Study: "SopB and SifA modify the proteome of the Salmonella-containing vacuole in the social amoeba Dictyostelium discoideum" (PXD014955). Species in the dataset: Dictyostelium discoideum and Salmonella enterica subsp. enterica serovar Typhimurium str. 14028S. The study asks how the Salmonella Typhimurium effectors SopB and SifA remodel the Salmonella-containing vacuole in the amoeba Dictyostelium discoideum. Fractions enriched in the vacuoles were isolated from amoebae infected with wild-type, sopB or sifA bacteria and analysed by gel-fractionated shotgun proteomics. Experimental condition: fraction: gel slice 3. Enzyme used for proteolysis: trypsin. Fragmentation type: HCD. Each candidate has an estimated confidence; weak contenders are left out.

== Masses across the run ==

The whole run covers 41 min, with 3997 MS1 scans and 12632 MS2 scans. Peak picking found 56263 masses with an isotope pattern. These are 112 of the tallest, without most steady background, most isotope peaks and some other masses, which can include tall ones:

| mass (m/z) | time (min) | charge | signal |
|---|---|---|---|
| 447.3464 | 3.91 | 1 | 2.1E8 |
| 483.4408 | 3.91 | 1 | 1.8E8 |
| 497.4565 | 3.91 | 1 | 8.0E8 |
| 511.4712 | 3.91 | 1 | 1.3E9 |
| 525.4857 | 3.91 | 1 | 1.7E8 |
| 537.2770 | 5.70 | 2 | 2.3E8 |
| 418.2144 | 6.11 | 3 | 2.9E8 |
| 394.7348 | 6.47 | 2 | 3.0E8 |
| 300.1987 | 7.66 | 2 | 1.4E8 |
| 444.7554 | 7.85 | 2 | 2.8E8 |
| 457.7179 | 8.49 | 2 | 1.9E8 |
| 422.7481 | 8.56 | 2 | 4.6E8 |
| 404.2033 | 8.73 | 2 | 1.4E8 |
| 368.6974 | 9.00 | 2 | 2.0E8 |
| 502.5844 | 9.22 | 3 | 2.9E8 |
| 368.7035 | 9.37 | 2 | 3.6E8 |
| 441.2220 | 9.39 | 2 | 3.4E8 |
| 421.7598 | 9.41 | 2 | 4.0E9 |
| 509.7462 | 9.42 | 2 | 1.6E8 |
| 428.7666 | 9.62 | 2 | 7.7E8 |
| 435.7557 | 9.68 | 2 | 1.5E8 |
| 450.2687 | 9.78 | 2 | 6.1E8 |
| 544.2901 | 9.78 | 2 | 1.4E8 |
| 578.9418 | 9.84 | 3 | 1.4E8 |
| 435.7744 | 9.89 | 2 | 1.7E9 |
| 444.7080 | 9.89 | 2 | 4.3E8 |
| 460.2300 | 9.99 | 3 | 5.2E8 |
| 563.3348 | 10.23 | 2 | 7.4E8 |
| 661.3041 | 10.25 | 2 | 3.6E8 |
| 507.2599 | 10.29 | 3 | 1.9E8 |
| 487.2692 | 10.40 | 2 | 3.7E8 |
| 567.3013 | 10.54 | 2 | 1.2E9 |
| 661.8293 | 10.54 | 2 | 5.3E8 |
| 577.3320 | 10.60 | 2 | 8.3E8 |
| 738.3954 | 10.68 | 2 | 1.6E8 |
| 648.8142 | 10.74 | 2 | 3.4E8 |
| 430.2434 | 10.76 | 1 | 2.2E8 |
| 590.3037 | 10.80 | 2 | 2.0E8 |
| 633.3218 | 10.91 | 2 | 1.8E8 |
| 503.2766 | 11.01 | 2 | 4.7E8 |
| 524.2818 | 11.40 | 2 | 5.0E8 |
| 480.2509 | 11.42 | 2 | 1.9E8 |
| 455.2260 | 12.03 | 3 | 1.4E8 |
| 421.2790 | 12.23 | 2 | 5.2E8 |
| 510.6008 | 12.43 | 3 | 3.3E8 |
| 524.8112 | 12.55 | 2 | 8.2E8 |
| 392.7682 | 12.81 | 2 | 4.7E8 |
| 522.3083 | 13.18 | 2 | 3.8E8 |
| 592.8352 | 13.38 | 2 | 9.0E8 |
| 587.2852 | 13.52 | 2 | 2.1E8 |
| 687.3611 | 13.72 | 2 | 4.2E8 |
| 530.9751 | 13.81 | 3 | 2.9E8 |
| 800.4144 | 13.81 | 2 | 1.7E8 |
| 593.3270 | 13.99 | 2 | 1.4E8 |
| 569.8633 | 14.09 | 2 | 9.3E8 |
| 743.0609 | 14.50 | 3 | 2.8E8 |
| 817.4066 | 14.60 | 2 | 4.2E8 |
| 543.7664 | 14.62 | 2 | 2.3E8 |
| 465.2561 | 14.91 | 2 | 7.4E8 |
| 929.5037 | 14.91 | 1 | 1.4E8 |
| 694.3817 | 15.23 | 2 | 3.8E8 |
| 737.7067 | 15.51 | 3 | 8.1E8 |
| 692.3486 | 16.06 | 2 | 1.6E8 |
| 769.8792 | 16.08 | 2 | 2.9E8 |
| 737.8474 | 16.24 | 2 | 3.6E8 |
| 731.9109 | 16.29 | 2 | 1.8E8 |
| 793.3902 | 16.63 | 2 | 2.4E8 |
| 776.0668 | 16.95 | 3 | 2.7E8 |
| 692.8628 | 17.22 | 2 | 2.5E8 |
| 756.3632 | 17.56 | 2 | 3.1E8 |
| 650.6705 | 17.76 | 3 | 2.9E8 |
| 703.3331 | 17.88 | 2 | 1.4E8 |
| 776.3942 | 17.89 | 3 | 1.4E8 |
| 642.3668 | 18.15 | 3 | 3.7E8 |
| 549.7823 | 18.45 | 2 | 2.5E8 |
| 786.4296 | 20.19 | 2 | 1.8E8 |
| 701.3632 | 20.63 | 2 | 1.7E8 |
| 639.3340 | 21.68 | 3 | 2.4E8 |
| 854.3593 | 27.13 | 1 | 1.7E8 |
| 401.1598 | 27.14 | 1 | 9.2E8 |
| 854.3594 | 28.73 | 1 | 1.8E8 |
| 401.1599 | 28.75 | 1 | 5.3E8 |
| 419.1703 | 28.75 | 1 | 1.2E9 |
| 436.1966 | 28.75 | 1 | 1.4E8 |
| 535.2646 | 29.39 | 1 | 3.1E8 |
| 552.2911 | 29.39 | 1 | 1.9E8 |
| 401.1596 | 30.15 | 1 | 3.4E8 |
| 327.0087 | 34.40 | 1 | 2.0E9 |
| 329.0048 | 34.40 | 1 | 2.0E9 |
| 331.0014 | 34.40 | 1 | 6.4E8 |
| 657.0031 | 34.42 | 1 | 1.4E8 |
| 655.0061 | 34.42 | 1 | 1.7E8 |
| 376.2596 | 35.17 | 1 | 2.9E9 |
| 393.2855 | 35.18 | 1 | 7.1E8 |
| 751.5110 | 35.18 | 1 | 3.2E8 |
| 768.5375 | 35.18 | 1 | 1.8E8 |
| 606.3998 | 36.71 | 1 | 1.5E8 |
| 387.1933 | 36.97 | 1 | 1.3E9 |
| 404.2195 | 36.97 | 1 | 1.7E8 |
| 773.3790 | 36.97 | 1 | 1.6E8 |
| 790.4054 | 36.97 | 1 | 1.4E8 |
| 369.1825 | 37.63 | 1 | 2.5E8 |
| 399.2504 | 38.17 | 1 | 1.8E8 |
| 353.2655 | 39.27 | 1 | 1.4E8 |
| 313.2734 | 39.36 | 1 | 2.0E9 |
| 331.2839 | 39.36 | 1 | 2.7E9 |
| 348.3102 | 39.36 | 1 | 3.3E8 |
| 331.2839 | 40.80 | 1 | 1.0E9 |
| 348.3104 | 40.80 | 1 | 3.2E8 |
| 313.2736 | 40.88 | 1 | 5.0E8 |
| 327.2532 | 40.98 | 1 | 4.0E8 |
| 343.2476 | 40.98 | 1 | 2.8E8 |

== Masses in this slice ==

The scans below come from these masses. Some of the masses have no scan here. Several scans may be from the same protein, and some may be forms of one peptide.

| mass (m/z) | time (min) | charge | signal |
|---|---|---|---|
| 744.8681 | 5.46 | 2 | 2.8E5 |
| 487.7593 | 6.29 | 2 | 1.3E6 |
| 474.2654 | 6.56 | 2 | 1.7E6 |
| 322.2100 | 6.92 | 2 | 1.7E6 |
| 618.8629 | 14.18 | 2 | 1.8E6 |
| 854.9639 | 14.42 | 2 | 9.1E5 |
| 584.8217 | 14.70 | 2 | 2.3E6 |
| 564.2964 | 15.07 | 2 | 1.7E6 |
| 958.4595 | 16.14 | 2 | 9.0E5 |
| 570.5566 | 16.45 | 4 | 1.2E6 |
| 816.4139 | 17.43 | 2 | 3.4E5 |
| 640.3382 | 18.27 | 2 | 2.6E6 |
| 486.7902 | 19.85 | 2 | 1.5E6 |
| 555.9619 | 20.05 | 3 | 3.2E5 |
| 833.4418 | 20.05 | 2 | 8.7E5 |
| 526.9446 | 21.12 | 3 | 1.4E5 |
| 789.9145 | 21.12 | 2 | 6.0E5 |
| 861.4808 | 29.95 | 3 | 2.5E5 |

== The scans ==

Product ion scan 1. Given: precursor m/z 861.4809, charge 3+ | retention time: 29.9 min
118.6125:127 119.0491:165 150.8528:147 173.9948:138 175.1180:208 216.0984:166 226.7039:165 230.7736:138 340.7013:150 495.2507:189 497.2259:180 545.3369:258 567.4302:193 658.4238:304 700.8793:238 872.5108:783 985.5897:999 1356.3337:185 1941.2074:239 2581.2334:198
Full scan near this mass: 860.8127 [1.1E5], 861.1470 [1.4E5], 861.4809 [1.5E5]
Candidate: TTASVAPNDVLIDANILDVISGILR via the M+2 peak
P(correct): 60%
Other possibilities: none
Source protein: TSET complex member tstB (tstB, Q54TB8), if the peptide is right
Ion assignments: 175.1180 is y1; 545.3369 is y5; 658.4238 is y6; 872.5108 is y8; 985.5897 is y9

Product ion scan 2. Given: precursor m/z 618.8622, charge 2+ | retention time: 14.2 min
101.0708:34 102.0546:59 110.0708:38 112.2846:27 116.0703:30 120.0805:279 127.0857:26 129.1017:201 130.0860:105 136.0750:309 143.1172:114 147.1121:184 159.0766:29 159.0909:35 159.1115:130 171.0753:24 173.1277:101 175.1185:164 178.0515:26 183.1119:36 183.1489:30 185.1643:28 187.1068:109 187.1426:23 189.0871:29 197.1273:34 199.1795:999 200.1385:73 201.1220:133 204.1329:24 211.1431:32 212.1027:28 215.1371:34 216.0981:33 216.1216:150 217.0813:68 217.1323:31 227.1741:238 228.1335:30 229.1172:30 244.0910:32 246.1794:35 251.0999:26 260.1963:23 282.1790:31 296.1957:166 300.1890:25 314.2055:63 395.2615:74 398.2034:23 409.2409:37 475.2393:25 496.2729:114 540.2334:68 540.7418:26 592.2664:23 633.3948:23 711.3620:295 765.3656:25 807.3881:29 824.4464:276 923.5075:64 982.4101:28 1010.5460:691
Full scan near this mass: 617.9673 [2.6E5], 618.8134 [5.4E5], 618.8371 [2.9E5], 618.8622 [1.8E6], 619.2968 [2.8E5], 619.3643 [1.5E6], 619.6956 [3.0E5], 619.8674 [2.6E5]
Candidate: LISVLSQSYVK
P(correct): 99%
Other possibilities: none
Source protein: TSET complex member tstB (tstB, Q54TB8)
Ion assignments: 147.1121 is y1; 246.1794 is y2; 409.2409 is y3; 496.2729 is y4; 711.3620 is y6; 824.4464 is y7; 923.5075 is y8; 1010.5460 is y9; 227.1741 is b2; 314.2055 is b3; 129.1017 is y1-H2O; 130.0860 is y1-NH3; 296.1957 is b3-H2O; 395.2615 is b4-H2O; 199.1795 is a2; 159.1115 is int(SV-CO); 173.1277 is int(IS-CO); 183.1119 is int(IS-H2O); 187.1068 is int(SV); 201.1220 is int(IS); 216.0981 is int(SQ); 251.0999 is int(SY); 282.1790 is int(ISV-H2O); 300.1890 is int(ISV); 101.0708 is imm Q; 136.0750 is imm Y

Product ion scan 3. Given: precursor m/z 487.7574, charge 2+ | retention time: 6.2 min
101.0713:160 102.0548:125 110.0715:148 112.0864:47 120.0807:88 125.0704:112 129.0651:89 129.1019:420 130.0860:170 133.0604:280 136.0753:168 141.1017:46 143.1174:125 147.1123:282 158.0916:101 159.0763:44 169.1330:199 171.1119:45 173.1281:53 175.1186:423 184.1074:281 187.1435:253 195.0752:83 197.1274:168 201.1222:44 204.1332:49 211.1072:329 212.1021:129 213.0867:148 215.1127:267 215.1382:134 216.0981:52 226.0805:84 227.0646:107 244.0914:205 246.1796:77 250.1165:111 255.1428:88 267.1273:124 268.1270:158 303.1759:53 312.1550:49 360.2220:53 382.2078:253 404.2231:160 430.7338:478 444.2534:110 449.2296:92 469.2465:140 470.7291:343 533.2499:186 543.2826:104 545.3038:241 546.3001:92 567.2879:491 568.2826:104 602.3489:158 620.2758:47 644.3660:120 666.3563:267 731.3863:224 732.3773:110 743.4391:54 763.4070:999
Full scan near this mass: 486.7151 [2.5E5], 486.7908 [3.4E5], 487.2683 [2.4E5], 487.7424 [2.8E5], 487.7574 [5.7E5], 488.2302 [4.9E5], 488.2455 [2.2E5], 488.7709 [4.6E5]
Candidate: NPPVYTGAR
P(correct): 99%
Other possibilities: none
Source protein: Integrin beta-like protein E (sibE, Q54JA3)
Ion assignments: 175.1186 is y1; 303.1759 is y3; 404.2231 is y4; 567.2879 is y5; 666.3563 is y6; 763.4070 is y7; 382.2078 is y7^2; 430.7338 is y8^2; 212.1021 is b2; 158.0916 is y1-NH3; 195.0752 is b2-NH3; 184.1074 is a2; 112.0864 is imm R-NH3; 136.0753 is imm Y

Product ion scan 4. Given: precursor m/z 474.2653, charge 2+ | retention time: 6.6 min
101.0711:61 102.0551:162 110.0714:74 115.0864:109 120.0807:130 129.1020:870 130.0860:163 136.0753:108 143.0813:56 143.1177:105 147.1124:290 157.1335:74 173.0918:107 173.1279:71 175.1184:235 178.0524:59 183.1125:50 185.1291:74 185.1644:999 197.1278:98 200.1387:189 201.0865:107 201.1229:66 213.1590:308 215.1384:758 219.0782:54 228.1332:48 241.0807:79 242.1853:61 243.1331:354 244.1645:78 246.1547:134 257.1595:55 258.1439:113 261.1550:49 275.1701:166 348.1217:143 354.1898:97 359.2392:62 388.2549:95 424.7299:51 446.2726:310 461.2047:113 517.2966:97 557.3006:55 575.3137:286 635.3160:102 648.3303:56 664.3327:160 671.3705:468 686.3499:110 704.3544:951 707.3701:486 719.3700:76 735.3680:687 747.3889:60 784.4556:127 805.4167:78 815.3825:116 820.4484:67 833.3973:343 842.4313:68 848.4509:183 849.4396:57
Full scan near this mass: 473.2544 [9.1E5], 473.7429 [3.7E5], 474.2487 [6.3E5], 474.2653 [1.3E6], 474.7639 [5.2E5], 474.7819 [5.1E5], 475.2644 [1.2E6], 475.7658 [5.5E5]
Candidate: VLAM[+15.9949]EIQK
P(correct): 99%
Other possibilities: none
Source protein: TSET complex member tstB (tstB, Q54TB8)
Ion assignments: 147.1124 is y1; 275.1701 is y2; 388.2549 is y3; 517.2966 is y4; 664.3327 is y5; 735.3680 is y6; 848.4509 is y7; 424.7299 is y7^2; 213.1590 is b2; 129.1020 is y1-H2O; 130.0860 is y1-NH3; 257.1595 is y2-H2O; 258.1439 is y2-NH3; 671.3705 is y6-CH4SO; 784.4556 is y7-CH4SO; 185.1644 is a2; 348.1217 is int(AM[+15.9949]E); 461.2047 is int(LAM[+15.9949]E); 101.0711 is imm Q; 102.0551 is imm E

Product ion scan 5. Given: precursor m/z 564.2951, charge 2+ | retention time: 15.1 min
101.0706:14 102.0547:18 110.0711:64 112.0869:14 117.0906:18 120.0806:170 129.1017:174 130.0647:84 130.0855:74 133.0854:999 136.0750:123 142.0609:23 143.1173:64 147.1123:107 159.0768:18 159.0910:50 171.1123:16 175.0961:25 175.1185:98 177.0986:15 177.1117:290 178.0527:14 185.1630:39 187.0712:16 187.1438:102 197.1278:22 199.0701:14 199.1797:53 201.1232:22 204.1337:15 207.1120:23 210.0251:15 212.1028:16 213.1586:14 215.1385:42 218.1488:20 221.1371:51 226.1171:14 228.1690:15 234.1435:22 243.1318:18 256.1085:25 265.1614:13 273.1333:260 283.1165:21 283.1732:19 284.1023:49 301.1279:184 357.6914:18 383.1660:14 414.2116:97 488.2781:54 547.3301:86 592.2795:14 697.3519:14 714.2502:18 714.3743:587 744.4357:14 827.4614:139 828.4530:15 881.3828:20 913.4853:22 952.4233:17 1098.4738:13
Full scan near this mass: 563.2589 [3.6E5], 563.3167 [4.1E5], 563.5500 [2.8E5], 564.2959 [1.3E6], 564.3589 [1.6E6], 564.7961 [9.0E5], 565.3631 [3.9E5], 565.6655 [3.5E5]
Candidate: NWIPELAER
P(correct): 65%
Other possibilities: none
Source protein: Probable methylmalonate-semialdehyde/malonate-semialdehyde dehydrogenase [acylating], mitochondrial (mmsdh, Q54I10), if the peptide is right
Ion assignments: 175.1185 is y1; 488.2781 is y4; 714.3743 is y6; 357.6914 is y6^2; 827.4614 is y7; 301.1279 is b2; 414.2116 is b3; 697.3519 is y6-NH3; 283.1165 is b2-H2O; 284.1023 is b2-NH3; 273.1333 is a2; 102.0547 is imm E; 112.0869 is imm R-NH3; 159.0910 is imm W

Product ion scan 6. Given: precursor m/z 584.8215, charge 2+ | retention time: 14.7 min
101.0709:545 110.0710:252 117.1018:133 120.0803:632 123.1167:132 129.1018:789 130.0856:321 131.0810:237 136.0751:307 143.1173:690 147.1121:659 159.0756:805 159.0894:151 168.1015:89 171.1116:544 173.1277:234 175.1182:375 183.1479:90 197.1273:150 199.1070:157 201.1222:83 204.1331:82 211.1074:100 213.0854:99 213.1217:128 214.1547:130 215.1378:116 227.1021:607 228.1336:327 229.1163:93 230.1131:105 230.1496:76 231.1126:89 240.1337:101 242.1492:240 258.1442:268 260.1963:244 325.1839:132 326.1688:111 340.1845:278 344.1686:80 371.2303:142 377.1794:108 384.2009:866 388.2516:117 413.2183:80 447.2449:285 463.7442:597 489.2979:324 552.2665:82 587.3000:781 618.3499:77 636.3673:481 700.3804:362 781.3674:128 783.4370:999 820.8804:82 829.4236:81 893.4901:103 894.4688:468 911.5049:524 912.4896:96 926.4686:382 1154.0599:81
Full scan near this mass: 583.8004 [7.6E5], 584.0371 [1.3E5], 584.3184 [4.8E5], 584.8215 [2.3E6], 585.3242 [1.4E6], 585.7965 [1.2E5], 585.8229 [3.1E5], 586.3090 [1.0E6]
Candidate: TGVQFFTQIK
P(correct): 99%
Other possibilities: none
Source protein: Probable methylmalonate-semialdehyde/malonate-semialdehyde dehydrogenase [acylating], mitochondrial (mmsdh, Q54I10)
Ion assignments: 147.1121 is y1; 260.1963 is y2; 388.2516 is y3; 489.2979 is y4; 636.3673 is y5; 783.4370 is y6; 911.5049 is y7; 159.0756 is b2; 258.1442 is b3; 129.1018 is y1-H2O; 130.0856 is y1-NH3; 371.2303 is y3-NH3; 618.3499 is y5-H2O; 893.4901 is y7-H2O; 894.4688 is y7-NH3; 447.2449 is y7-H2O^2; 240.1337 is b3-H2O; 131.0810 is a2; 230.1496 is a3; 377.1794 is int(FTQ); 101.0709 is imm Q; 120.0803 is imm F

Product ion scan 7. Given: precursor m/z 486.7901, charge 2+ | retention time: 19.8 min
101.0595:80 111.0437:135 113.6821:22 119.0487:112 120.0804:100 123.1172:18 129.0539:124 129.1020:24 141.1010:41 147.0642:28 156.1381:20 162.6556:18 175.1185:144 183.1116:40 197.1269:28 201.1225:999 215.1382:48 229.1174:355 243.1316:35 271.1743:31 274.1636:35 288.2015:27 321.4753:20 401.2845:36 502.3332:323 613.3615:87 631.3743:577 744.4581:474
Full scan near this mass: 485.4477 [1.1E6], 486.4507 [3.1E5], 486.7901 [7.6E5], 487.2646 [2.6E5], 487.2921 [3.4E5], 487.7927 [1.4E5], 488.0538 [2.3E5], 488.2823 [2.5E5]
Candidate: DLLETILR
P(correct): 99%
Other possibilities: none
Source protein: TSET complex member tstB (tstB, Q54TB8)
Ion assignments: 175.1185 is y1; 288.2015 is y2; 401.2845 is y3; 502.3332 is y4; 631.3743 is y5; 744.4581 is y6; 229.1174 is b2; 271.1743 is y2-NH3; 613.3615 is y5-H2O; 201.1225 is a2; 197.1269 is int(TI-H2O); 215.1382 is int(TI); 243.1316 is int(LE)

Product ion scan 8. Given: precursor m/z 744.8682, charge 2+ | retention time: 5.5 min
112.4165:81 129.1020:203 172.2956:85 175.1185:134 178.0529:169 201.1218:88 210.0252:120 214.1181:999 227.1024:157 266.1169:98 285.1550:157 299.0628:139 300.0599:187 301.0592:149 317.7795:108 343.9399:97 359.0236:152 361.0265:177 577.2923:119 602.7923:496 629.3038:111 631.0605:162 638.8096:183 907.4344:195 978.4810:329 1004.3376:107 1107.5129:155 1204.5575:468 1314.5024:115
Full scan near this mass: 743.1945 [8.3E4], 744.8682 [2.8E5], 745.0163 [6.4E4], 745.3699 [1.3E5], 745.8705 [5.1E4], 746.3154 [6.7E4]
Candidate: VNAPEATTQTTNNK
P(correct): 90%
Other possibilities: none
Source protein: Integrin beta-like protein E (sibE, Q54JA3)
Ion assignments: 577.2923 is y5; 978.4810 is y9; 602.7923 is y11^2; 214.1181 is b2; 285.1550 is b3; 129.1020 is y1-H2O; 629.3038 is y12-H2O^2; 227.1024 is int(PE)

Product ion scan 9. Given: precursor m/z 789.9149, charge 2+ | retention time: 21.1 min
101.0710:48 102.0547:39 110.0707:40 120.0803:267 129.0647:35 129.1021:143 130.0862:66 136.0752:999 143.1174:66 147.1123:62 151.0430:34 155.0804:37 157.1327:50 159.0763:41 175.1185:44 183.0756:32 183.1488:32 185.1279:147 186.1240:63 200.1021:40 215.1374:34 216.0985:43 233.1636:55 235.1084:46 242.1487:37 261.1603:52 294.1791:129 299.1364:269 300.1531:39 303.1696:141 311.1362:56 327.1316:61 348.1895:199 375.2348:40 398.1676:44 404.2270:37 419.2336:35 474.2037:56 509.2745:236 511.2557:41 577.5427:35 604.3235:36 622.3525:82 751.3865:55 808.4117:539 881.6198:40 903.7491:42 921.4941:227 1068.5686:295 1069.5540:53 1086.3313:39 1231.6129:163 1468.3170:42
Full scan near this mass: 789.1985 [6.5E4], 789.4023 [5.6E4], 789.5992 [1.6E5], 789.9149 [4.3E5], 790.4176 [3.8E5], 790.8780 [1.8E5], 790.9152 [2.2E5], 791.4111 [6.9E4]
Candidate: LAYYFLGEISQFK
P(correct): 99%
Other possibilities: none
Source protein: TSET complex member tstB (tstB, Q54TB8)
Ion assignments: 147.1123 is y1; 294.1791 is y2; 509.2745 is y4; 622.3525 is y5; 751.3865 is y6; 808.4117 is y7; 921.4941 is y8; 1068.5686 is y9; 1231.6129 is y10; 185.1279 is b2; 348.1895 is b3; 511.2557 is b4; 129.1021 is y1-H2O; 130.0862 is y1-NH3; 404.2270 is y3-H2O; 157.1327 is a2; 216.0985 is int(SQ); 233.1636 is int(FL-CO); 235.1084 is int(AY); 261.1603 is int(FL); 299.1364 is int(YY-CO); 300.1531 is int(LGE); 311.1362 is int(YF); 327.1316 is int(YY); 398.1676 is int(AYY); 101.0710 is imm Q; 102.0547 is imm E; 120.0803 is imm F; 136.0752 is imm Y

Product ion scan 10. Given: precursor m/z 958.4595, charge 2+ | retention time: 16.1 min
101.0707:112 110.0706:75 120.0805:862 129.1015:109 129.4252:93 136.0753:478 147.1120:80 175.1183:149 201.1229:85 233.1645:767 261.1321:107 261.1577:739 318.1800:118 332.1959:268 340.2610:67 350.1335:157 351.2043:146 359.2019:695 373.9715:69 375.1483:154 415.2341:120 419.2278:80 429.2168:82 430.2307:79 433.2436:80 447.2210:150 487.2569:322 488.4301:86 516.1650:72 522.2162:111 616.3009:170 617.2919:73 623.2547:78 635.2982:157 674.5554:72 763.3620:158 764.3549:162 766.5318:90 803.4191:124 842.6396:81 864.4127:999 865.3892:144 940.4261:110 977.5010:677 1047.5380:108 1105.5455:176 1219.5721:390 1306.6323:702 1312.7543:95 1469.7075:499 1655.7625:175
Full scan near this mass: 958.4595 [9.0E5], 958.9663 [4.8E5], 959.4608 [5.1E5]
Candidate: FLGEYSNQITFEQPSR
P(correct): 99%
Other possibilities: none
Source protein: TSET complex member tstB (tstB, Q54TB8)
Ion assignments: 175.1183 is y1; 359.2019 is y3; 487.2569 is y4; 616.3009 is y5; 763.3620 is y6; 864.4127 is y7; 977.5010 is y8; 1105.5455 is y9; 1306.6323 is y11; 1469.7075 is y12; 1655.7625 is y14; 261.1577 is b2; 318.1800 is b3; 447.2210 is b4; 429.2168 is b4-H2O; 233.1645 is a2; 419.2278 is a4; 350.1335 is int(GEY); 101.0707 is imm Q; 120.0805 is imm F; 136.0753 is imm Y

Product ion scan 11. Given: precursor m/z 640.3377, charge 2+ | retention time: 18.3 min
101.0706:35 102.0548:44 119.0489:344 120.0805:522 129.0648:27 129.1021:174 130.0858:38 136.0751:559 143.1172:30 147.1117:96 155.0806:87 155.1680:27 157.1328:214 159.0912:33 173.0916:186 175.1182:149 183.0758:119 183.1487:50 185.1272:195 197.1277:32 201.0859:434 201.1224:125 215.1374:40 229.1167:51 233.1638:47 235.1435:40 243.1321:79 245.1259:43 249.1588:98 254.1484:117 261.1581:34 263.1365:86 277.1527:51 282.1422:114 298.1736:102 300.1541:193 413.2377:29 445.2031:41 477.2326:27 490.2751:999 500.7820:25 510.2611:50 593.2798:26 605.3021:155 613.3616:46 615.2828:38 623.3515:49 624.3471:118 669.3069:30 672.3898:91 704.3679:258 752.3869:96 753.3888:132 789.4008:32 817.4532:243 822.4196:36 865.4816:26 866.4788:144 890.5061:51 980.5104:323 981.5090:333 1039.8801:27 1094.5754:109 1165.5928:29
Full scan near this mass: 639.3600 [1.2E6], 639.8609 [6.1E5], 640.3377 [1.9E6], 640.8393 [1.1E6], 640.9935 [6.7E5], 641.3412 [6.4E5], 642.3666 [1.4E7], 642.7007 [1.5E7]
Candidate: EAVYLVDPFAR
P(correct): 99%
Other possibilities: none
Source protein: TSET complex member tstB (tstB, Q54TB8)
Ion assignments: 175.1182 is y1; 490.2751 is y4; 605.3021 is y5; 704.3679 is y6; 817.4532 is y7; 980.5104 is y8; 201.0859 is b2; 300.1541 is b3; 183.0758 is b2-H2O; 282.1422 is b3-H2O; 445.2031 is b4-H2O; 102.0548 is a1; 173.0916 is a2; 235.1435 is int(VY-CO); 245.1259 is int(PF); 249.1588 is int(YL-CO); 263.1365 is int(VY); 277.1527 is int(YL); 120.0805 is imm F; 136.0751 is imm Y; 981.5090 is y8 iso1
Probable co-eluting peptide: LALDLEIATYR, 2+, precursor 639.36. Ions: 185.1272 is b2; 413.2377 is b4; 510.2611 is y4; 623.3515 is y5; 752.3869 is y6

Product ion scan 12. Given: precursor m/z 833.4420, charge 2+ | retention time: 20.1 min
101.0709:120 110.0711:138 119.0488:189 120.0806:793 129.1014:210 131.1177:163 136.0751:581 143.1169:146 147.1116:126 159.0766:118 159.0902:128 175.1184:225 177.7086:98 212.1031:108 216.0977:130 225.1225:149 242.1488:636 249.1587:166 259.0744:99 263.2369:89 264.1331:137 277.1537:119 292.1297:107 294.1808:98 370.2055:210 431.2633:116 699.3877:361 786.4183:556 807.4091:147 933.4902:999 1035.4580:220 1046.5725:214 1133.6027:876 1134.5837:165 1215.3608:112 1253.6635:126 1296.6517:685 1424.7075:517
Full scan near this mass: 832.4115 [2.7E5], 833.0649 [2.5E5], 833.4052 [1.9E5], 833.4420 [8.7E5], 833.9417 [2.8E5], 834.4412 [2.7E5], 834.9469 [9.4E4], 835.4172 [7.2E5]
Candidate: LQQYSIFSPWQIR
P(correct): 99%
Other possibilities: none
Source protein: TSET complex member tstB (tstB, Q54TB8)
Ion assignments: 175.1184 is y1; 699.3877 is y5; 786.4183 is y6; 933.4902 is y7; 1046.5725 is y8; 1133.6027 is y9; 1296.6517 is y10; 1424.7075 is y11; 242.1488 is b2; 370.2055 is b3; 225.1225 is b2-NH3; 264.1331 is int(QY-CO); 292.1297 is int(QY); 101.0709 is imm Q; 120.0806 is imm F; 136.0751 is imm Y; 159.0902 is imm W

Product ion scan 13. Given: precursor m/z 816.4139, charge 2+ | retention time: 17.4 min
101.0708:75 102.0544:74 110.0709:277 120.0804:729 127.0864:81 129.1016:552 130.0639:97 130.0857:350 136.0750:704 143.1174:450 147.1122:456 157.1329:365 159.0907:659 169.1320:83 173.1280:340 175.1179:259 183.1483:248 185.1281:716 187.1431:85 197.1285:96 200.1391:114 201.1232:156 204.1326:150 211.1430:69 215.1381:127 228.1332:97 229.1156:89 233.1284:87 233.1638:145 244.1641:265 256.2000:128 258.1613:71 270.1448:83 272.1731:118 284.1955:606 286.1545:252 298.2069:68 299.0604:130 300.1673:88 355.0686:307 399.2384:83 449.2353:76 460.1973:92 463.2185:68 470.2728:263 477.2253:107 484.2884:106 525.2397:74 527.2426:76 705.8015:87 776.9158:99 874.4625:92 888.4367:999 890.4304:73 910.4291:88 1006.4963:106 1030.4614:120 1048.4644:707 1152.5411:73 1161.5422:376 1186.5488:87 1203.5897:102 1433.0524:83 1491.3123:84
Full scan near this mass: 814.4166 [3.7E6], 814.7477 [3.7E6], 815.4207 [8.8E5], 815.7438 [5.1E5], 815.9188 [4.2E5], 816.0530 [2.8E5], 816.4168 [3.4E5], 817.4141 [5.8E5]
Candidate: ALVWLC[+57.0215]PSNLDQSK via the M+1 peak
P(correct): 99%
Other possibilities: none
Source protein: TSET complex member tstB (tstB, Q54TB8)
Ion assignments: 147.1122 is y1; 477.2253 is y4; 888.4367 is y8; 1048.4644 is y9; 1161.5422 is y10; 185.1281 is b2; 284.1955 is b3; 470.2728 is b4; 129.1016 is y1-H2O; 130.0857 is y1-NH3; 460.1973 is y4-NH3; 1030.4614 is y9-H2O; 157.1329 is a2; 256.2000 is a3; 200.1391 is int(NL-CO); 201.1232 is int(LD-CO); 228.1332 is int(NL); 229.1156 is int(LD); 272.1731 is int(WL-CO); 286.1545 is int(VW); 300.1673 is int(WL); 399.2384 is int(LVW); 527.2426 is int(PSNLD); 101.0708 is imm Q; 159.0907 is imm W

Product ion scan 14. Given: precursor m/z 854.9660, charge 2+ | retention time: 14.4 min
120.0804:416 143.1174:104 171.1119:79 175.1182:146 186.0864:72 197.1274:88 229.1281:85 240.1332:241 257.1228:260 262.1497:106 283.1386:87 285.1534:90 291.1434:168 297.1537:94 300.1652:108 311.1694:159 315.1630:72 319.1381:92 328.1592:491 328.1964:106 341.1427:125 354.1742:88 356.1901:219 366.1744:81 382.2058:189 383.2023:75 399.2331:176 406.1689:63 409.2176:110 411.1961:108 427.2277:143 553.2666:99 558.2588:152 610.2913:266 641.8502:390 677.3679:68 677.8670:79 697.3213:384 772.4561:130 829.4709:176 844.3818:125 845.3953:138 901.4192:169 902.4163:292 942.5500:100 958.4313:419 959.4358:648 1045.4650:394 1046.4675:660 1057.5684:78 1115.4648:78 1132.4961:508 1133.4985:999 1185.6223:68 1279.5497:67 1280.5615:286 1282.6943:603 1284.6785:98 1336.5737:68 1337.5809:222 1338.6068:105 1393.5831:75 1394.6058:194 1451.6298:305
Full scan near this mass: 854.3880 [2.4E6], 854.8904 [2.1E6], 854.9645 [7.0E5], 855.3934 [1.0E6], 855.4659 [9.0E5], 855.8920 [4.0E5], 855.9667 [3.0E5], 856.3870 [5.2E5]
Candidate: VAGGAAPGADLGPVISAASK
P(correct): 90%
Other possibilities: none
Source protein: Probable methylmalonate-semialdehyde/malonate-semialdehyde dehydrogenase [acylating], mitochondrial (mmsdh, Q54I10)
Ion assignments: 772.4561 is y8; 829.4709 is y9; 942.5500 is y10; 1282.6943 is y14; 641.8502 is y14^2; 677.3679 is y15^2; 171.1119 is b2; 285.1534 is b4; 356.1901 is b5; 427.2277 is b6; 409.2176 is b6-H2O; 143.1174 is a2; 328.1964 is a5; 399.2331 is a6; 677.8670 is y15^2 iso1
Probable co-eluting peptide: GSLGGGFSSGGFSGGSFSR, 2+, precursor 854.39. Ions: 175.1182 is y1; 262.1497 is y2; 315.1630 is b4; 553.2666 is y5; 610.2913 is y6; 697.3213 is y7; 958.4313 is y10; 1045.4650 is y11; 1132.4961 is y12

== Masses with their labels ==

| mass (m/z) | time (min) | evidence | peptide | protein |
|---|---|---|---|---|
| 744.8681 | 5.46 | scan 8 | VNAPEATTQTTNNK | sibE |
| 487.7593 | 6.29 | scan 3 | NPPVYTGAR | sibE |
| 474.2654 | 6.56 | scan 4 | VLAM[+15.9949]EIQK | tstB |
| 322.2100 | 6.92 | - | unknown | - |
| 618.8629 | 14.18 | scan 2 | LISVLSQSYVK | tstB |
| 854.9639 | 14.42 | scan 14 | VAGGAAPGADLGPVISAASK | mmsdh |
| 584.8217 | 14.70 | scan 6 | TGVQFFTQIK | mmsdh |
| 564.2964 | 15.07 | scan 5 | NWIPELAER (uncertain) | mmsdh, if the peptide is right |
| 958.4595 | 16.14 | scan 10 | FLGEYSNQITFEQPSR | tstB |
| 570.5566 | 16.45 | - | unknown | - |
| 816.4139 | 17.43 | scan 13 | ALVWLC[+57.0215]PSNLDQSK via the M+1 peak | tstB |
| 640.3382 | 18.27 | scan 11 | EAVYLVDPFAR | tstB |
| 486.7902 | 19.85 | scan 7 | DLLETILR | tstB |
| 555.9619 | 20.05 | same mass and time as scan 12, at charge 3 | LQQYSIFSPWQIR | tstB |
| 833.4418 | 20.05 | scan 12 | LQQYSIFSPWQIR | tstB |
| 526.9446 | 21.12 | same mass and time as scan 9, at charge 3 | LAYYFLGEISQFK | tstB |
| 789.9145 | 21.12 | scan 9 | LAYYFLGEISQFK | tstB |
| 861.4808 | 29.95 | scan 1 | TTASVAPNDVLIDANILDVISGILR via the M+2 peak (uncertain) | tstB, if the peptide is right |

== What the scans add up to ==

- Scans 2, 4, 7, 9, 10, 11, 12 and 13: 8 peptides of TSET complex member tstB (tstB, Q54TB8). These scans cover residues 82-89, 102-114, 272-282, 472-482, 586-599, 697-704, 709-724 and 752-764 of its 877 residues. Scan 1 may belong here too.
- Scans 3 and 8: 2 peptides of Integrin beta-like protein E (sibE, Q54JA3). These scans cover residues 1470-1478 and 1861-1874 of its 1946 residues.
- Scans 6 and 14: 2 peptides of Probable methylmalonate-semialdehyde/malonate-semialdehyde dehydrogenase [acylating], mitochondrial (mmsdh, Q54I10). These scans cover residues 335-354 and 492-501 of its 528 residues. Scan 5 may belong here too.